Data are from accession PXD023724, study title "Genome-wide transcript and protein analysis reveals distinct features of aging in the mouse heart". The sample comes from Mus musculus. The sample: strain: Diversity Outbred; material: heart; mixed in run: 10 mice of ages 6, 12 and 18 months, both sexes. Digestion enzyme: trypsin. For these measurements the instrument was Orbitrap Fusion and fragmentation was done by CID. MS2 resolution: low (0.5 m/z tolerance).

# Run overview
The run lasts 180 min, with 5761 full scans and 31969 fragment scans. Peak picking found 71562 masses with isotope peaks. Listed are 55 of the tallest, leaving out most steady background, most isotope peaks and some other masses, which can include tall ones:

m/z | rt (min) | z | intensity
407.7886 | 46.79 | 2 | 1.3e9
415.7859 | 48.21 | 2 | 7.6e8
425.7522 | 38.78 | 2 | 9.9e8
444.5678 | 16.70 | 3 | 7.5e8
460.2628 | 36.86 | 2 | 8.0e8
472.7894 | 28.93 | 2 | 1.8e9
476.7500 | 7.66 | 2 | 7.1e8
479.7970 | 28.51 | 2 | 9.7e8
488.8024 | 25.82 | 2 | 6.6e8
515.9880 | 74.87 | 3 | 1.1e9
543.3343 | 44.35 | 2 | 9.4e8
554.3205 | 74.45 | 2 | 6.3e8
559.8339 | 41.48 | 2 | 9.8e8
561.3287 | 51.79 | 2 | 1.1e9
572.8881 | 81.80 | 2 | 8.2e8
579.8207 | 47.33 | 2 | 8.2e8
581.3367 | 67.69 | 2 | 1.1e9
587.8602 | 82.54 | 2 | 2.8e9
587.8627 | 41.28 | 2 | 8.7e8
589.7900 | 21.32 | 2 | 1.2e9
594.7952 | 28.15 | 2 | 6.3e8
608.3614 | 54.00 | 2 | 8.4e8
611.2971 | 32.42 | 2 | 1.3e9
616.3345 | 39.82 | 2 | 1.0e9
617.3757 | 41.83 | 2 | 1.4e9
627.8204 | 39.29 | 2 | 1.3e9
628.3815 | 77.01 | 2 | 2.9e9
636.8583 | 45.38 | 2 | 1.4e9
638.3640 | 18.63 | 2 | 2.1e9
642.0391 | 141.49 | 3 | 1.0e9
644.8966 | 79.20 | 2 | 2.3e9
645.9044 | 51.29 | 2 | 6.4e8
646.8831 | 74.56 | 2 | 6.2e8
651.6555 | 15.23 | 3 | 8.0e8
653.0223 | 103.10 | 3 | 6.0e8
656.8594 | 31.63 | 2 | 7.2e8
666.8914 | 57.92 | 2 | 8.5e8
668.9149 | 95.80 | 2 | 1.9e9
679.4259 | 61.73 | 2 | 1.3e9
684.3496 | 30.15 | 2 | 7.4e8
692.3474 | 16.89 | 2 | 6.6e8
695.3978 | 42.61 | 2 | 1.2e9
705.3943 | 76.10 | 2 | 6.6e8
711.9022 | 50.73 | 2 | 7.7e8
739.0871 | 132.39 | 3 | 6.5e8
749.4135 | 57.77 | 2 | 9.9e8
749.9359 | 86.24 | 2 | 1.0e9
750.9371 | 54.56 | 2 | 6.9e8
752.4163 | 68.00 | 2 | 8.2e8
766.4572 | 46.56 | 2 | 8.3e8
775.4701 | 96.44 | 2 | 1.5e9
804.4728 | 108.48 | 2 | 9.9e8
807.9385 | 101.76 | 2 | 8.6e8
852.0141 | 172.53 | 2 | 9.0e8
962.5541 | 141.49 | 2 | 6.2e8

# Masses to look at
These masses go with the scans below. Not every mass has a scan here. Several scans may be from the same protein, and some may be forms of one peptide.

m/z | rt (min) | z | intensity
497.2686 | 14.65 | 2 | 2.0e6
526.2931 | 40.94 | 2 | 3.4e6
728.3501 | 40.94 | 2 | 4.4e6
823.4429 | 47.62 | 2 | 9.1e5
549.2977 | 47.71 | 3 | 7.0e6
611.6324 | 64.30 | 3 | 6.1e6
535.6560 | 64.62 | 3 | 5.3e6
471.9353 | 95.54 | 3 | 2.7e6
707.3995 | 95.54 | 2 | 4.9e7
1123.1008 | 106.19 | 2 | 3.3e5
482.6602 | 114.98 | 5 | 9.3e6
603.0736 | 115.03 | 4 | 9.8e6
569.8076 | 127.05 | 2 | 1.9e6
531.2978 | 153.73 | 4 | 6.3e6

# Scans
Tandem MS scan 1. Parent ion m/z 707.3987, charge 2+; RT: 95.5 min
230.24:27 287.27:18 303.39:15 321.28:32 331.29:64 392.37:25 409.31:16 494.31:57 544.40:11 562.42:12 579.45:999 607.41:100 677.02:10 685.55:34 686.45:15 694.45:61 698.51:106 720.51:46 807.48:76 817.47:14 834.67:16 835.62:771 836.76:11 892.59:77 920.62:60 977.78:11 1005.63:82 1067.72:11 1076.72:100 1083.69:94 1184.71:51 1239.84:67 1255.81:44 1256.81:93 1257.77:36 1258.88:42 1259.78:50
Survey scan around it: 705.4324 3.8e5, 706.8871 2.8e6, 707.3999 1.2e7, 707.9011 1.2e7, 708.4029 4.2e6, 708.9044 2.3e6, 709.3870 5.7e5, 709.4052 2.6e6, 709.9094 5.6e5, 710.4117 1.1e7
Candidate: [+229.1629]-TYLLDGIAYR - 99%
Protein: a variant or close relative of Spectrin alpha chain, non-erythrocytic 1 (Sptan1, P16546)
What each peak is:
ion	m/z
y3	409.31
y5	579.45
y6	694.45
y7	807.48
y8	920.62
y9	1083.69
b1	331.29
b2	494.31
b3	607.41
b4	720.51
b5	835.62
b6	892.59
b7	1005.63
b8	1076.72
b9	1239.84
y2-NH3	321.28
y3-NH3	392.37
y5-NH3	562.42
precursor-H2O(2+)	698.51
b5 13C	836.76

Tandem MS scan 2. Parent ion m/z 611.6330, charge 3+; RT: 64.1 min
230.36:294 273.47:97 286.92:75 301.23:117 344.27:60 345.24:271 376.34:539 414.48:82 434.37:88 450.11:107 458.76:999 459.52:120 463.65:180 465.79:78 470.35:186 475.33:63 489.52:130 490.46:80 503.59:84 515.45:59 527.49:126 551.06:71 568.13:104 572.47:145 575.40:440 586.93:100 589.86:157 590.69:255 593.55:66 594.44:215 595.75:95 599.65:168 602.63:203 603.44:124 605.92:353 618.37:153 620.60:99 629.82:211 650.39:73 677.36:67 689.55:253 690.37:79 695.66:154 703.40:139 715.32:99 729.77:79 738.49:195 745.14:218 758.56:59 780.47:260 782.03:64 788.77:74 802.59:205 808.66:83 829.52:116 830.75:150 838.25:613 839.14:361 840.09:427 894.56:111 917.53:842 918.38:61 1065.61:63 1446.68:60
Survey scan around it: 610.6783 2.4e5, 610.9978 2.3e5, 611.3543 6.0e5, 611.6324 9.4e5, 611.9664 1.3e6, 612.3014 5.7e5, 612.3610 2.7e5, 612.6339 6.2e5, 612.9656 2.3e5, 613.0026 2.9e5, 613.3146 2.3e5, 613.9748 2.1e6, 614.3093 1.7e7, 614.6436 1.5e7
Candidate: [+229.1629]-DTEQVDNWMSK[+229.1629] + a sodium ion in place of a proton (+21.982 Da) (site open) - 90%
Protein: Spectrin alpha chain, non-erythrocytic 1 (Sptan1, P16546)
What each peak is:
ion	m/z
y1	376.34
y3	594.44
y4	780.47
y5	894.56
y8(2+)	629.82
y10(2+)	745.14
b1	345.24
b3	575.40
b4	703.40
b5	802.59
b6(2+)	470.35
b7(2+)	527.49
b8(2+)	620.60
precursor-H2O(3+)	605.92

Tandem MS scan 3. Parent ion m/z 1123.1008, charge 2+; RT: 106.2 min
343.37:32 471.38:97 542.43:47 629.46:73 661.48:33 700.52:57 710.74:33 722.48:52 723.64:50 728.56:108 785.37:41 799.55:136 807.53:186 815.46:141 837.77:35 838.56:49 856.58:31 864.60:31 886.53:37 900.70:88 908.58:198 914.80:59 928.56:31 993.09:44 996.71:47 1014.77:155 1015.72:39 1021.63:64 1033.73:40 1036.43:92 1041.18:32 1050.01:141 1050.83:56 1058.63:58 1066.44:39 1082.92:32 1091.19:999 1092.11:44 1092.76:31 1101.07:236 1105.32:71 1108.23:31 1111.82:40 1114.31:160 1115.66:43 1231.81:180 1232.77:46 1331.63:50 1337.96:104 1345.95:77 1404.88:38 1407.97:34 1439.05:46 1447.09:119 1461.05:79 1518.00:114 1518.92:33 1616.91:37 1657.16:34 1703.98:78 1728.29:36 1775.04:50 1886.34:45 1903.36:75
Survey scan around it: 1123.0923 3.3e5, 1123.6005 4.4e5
Candidate: no reliable match

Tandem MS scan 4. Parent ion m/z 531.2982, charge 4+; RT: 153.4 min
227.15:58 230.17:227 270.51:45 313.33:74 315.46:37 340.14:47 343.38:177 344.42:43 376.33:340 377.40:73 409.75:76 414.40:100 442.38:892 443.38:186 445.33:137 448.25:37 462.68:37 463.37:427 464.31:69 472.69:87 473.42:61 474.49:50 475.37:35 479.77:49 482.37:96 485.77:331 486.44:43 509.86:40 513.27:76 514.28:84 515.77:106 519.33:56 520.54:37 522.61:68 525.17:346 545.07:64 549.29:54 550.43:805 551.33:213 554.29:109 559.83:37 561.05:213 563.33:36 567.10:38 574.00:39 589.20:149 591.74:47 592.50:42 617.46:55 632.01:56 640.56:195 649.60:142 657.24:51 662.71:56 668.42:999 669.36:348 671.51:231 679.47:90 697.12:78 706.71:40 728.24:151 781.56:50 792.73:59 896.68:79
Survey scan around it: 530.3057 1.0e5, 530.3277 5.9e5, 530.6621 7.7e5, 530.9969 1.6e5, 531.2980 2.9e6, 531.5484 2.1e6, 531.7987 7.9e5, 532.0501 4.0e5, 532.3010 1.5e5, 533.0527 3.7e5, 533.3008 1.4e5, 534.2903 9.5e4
Candidate: none found

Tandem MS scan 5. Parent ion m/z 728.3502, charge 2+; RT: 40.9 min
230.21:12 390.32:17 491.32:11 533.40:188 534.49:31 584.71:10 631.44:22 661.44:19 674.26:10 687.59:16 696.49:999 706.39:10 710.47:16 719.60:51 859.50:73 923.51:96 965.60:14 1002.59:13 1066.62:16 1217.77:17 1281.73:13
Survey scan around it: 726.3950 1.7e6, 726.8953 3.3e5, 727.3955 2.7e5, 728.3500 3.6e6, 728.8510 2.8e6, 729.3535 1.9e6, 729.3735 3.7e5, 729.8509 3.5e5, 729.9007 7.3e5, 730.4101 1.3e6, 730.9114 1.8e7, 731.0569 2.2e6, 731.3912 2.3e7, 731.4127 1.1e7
Candidate: [+229.1629]-C[+57.0215]TGLM[+15.9949]DNMLR - 99%
Protein: NADH dehydrogenase [ubiquinone] 1 subunit C2 (Ndufc2, Q9CQ54)
What each peak is:
ion	m/z
y4	533.40
b1	390.32
b2	491.32
b4	661.44
b6	923.51
b9	1281.73
y5-NH3	631.44
precursor-H2O(2+)	719.60
y4 13C	534.49

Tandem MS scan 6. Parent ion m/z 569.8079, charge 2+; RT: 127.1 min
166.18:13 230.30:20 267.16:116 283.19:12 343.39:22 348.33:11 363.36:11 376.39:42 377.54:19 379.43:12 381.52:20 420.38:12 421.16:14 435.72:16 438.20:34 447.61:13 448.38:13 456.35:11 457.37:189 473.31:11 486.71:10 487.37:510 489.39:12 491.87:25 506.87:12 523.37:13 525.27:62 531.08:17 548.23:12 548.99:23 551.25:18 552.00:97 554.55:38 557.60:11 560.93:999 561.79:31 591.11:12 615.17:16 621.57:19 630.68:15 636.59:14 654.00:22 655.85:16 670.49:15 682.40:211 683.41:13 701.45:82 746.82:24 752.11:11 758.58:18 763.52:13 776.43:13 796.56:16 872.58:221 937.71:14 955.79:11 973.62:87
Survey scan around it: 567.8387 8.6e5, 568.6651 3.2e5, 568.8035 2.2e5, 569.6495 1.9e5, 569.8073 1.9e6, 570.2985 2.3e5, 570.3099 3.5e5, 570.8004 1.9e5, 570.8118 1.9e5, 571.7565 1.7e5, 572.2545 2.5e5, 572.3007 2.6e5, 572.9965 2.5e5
Candidate: [+229.1629]-LNPFGNTF - 99%
Protein: EH domain-containing protein 2 (Ehd2, Q8BH64)
What each peak is:
ion	m/z
y2	267.16
y4	438.20
y6	682.40
b1	343.39
b2	457.37
b3	554.55
b4	701.45
b6	872.58
b7	973.62
precursor-H2O(2+)	560.93

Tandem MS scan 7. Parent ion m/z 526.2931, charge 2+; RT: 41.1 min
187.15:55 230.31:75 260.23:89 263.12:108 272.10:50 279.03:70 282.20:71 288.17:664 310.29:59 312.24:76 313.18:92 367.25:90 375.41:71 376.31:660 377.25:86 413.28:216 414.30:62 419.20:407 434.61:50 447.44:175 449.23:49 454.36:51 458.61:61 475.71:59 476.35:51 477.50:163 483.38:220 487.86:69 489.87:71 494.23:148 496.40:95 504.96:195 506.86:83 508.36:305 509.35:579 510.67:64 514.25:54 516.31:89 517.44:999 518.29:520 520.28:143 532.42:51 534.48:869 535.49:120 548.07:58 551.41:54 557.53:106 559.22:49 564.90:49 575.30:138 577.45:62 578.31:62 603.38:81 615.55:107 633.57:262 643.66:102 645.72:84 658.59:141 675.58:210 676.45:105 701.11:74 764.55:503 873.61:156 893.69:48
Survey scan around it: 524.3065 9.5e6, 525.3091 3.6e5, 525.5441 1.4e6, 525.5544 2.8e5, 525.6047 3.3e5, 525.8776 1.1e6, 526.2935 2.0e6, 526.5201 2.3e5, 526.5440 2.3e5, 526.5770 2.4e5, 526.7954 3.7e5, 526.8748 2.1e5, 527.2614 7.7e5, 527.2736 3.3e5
Candidate: TWMVGTK[+229.1629] - 99%
Protein: EH domain-containing protein 2 (Ehd2, Q8BH64)
What each peak is:
ion	m/z
y1	376.31
y2	477.50
y3	534.48
y4	633.57
y5	764.55
b2	288.17
b3	419.20
b5	575.30
y3-H2O	516.31
a2	260.23
precursor-H2O(2+)	517.44
y1 13C	377.25
y3 13C	535.49

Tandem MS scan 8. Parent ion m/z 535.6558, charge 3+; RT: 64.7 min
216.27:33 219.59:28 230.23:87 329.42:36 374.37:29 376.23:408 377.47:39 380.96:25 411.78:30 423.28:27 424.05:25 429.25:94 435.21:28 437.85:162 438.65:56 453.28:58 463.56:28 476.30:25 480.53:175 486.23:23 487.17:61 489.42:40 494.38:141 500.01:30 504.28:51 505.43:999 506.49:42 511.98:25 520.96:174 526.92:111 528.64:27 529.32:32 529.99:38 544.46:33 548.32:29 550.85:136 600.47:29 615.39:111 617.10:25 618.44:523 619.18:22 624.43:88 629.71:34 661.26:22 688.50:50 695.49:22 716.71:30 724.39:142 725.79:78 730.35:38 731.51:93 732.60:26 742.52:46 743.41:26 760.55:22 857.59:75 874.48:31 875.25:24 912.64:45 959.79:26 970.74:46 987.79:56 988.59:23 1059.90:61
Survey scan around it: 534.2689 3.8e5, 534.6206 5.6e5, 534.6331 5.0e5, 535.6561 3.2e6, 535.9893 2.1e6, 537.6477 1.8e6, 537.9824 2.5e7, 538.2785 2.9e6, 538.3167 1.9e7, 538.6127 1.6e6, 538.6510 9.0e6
Candidate: [+229.1629]-RC[+57.0215]LTNLIEK[+229.1629] - 99%
Protein: Complement factor B (Cfb, P04186)
What each peak is:
ion	m/z
y1	376.23
y2	505.43
y3	618.44
y4	731.51
b4	760.55
b4(2+)	380.96
b5	874.48
b5(2+)	437.85
b6(2+)	494.38
b7(2+)	550.85
b8(2+)	615.39
y3-H2O	600.47
y2 13C	506.49
y4 13C	732.60

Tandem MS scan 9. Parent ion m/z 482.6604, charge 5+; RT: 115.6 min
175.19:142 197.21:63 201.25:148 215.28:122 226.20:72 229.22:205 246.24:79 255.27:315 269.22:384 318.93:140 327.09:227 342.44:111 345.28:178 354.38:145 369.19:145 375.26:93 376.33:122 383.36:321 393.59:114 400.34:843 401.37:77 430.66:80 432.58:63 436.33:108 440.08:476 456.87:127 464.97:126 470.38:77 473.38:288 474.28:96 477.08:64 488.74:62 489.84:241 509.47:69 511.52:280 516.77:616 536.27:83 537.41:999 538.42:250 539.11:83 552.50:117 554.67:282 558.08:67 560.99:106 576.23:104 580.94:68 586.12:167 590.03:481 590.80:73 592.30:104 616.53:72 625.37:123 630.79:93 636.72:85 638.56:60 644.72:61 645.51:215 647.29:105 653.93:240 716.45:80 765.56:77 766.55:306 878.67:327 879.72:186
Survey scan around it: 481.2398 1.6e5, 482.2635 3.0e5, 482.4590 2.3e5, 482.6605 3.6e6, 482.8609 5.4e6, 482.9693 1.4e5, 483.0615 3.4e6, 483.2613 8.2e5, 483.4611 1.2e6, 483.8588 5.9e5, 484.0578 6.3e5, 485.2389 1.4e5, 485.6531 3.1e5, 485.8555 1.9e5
Candidate: [+229.1629]-GIHVEIPGAQAESLGPLQVAR and a calcium ion in place of two protons (+37.947 Da), position not fixed by the fragments - 90%
Protein: Electron transfer flavoprotein subunit beta (Etfb, Q9DCW4)
What each peak is:
ion	m/z
y1	175.19
y2	246.24
y3	345.28
y4	473.38
y6(2+)	342.44
y10(2+)	554.67
y11(2+)	590.03
y12(2+)	653.93
y15(2+)	766.55
b2	400.34
b3	537.41
b3(2+)	269.22
b4(2+)	318.93
b5	765.56
b5(2+)	383.36
b6	878.67
b6(2+)	440.08
b8(2+)	516.77
b9(2+)	552.50
b10(2+)	616.53
y2-NH3	229.22
y11-H2O(2+)	580.94
a3	509.47
b2 13C	401.37
y4 13C	474.28
b3 13C	538.42
b6 13C	879.72

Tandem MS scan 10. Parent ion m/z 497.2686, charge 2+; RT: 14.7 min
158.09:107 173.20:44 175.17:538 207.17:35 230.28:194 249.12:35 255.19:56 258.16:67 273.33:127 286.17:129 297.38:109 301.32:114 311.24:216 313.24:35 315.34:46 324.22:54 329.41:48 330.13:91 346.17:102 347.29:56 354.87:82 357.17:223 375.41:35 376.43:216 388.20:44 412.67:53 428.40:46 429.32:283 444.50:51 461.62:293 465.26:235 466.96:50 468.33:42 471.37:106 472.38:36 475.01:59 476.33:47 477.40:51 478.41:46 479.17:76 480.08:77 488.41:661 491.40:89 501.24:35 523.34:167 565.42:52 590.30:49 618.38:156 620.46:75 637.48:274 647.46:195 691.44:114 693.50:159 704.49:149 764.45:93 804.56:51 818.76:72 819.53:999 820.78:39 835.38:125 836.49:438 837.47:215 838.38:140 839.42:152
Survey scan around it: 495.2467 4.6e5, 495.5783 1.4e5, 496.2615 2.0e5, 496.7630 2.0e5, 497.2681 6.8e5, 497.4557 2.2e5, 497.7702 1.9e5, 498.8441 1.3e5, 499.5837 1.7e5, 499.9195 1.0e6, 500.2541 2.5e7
Candidate: [+229.1629]-AQAFGDR - 90%
Protein: Apolipoprotein E (Apoe, P08226)
What each peak is:
ion	m/z
y1	175.17
y5	565.42
y6	693.50
b1	301.32
b2	429.32
b4	647.46
b5	704.49
b6	819.53
y4-H2O	476.33
a1	273.33
precursor-H2O(2+)	488.41

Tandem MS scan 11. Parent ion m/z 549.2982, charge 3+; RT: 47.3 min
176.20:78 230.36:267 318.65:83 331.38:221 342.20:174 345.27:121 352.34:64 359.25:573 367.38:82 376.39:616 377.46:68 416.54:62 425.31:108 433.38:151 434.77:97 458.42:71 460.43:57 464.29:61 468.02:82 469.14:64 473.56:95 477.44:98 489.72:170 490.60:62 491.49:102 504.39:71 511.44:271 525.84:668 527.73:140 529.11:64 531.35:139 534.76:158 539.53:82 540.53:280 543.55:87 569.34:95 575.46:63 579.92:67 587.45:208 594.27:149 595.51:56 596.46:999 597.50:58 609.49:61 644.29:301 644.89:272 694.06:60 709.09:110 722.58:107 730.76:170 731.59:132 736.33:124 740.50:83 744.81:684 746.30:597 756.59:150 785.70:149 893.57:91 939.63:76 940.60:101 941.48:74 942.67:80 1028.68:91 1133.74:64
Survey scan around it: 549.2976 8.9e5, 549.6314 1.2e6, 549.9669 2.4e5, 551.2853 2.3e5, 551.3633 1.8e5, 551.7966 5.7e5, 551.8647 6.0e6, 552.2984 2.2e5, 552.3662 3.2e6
Candidate: [+229.1629]-EPIVGSTDYGK[+229.1629] with a sodium ion in place of a proton (+21.982 Da); the site is not settled - 90%
Protein: Spectrin alpha chain, non-erythrocytic 1 (Sptan1, P16546)
What each peak is:
ion	m/z
y1	376.39
y2	433.38
y3	596.46
y4(2+)	367.38
y7(2+)	489.72
y8(2+)	539.53
y10(2+)	644.29
b1	359.25
b3	569.34
b8(2+)	525.84
a1	331.38
precursor-H2O(3+)	543.55
y1 13C	377.46
y3 13C	597.50

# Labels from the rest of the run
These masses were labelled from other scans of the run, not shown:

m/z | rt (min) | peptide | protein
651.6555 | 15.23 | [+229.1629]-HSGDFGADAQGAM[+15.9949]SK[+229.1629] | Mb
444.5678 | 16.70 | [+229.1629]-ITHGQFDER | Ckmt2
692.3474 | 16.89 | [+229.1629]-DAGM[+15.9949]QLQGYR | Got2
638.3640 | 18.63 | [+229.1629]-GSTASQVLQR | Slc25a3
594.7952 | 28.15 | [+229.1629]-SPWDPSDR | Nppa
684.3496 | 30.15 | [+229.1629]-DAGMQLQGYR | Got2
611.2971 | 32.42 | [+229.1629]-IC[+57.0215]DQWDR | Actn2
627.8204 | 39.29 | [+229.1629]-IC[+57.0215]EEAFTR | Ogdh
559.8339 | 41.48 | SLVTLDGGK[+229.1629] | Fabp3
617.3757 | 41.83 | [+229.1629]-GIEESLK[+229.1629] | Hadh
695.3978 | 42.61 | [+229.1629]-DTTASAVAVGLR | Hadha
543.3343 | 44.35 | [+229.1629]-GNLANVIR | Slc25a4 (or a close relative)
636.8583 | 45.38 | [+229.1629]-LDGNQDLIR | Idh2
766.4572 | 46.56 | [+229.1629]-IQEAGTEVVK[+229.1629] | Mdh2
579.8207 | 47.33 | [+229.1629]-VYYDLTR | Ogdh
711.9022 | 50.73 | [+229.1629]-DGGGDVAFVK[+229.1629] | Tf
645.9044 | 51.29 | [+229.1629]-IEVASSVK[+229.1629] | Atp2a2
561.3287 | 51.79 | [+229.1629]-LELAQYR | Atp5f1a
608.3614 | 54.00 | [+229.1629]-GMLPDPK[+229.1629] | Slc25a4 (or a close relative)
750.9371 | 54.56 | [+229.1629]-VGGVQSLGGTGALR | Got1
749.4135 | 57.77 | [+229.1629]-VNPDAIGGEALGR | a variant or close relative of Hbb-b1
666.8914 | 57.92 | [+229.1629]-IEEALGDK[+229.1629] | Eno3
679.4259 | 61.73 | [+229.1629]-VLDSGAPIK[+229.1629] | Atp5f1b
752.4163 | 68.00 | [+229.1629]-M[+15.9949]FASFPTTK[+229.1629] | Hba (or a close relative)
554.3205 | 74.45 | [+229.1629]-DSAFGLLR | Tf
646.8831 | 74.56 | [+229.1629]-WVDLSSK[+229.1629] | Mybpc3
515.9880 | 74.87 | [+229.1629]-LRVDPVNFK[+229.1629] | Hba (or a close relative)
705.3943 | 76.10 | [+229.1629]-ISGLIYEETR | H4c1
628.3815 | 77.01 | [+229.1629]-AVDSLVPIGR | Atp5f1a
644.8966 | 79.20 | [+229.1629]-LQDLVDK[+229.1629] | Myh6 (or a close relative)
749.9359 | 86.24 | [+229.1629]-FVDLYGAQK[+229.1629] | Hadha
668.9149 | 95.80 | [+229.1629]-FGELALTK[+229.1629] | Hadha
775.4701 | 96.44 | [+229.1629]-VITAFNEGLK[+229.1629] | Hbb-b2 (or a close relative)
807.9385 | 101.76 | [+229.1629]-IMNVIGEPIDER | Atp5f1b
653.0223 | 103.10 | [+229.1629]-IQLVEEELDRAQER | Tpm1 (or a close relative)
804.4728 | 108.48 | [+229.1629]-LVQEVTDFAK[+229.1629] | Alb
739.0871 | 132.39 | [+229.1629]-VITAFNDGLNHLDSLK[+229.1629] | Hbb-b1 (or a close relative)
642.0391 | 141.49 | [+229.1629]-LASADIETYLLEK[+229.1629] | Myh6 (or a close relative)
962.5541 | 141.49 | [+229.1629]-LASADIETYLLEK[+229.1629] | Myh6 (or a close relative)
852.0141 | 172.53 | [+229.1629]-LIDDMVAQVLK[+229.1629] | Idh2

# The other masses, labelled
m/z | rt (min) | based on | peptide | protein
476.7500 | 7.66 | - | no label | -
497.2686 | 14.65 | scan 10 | [+229.1629]-AQAFGDR | Apoe
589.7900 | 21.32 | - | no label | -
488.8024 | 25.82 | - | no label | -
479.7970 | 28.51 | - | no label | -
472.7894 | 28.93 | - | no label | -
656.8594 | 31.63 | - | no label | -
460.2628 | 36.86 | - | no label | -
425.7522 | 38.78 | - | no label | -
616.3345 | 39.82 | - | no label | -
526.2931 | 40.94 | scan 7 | TWMVGTK[+229.1629] | Ehd2
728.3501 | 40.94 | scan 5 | [+229.1629]-C[+57.0215]TGLM[+15.9949]DNMLR | Ndufc2
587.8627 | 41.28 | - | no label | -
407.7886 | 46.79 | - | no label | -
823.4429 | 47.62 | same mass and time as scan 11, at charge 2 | [+229.1629]-EPIVGSTDYGK[+229.1629] with a sodium ion in place of a proton (+21.982 Da); the site is not settled | Sptan1
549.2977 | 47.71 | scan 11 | [+229.1629]-EPIVGSTDYGK[+229.1629] and a sodium ion in place of a proton (+21.982 Da), position not fixed by the fragments | Sptan1
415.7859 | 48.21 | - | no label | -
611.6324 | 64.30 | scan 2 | [+229.1629]-DTEQVDNWMSK[+229.1629] with a sodium ion in place of a proton (+21.982 Da); the site is not settled | Sptan1
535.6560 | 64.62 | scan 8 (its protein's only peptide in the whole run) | [+229.1629]-RC[+57.0215]LTNLIEK[+229.1629] | Cfb (rests on one peptide)
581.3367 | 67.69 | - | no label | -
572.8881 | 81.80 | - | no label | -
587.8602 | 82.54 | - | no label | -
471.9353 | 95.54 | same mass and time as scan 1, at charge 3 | [+229.1629]-TYLLDGIAYR | a variant or close relative of Sptan1
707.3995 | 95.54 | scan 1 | [+229.1629]-TYLLDGIAYR | a variant or close relative of Sptan1
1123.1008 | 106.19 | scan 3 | no label | -
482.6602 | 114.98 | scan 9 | [+229.1629]-GIHVEIPGAQAESLGPLQVAR with a calcium ion in place of two protons (+37.947 Da) (unlocalised) | Etfb
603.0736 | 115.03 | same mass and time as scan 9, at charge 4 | [+229.1629]-GIHVEIPGAQAESLGPLQVAR with a calcium ion in place of two protons (+37.947 Da) (unlocalised) | Etfb
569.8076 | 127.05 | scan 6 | [+229.1629]-LNPFGNTF | Ehd2
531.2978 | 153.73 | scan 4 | no label | -

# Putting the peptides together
- Scans 1, 2 and 11: 3 peptides of Spectrin alpha chain, non-erythrocytic 1 (Sptan1, P16546) or of its close relatives.
- Scans 6 and 7: 2 peptides of EH domain-containing protein 2 (Ehd2, Q8BH64). These scans cover residues 125-132 and 474-480 of its 543 residues.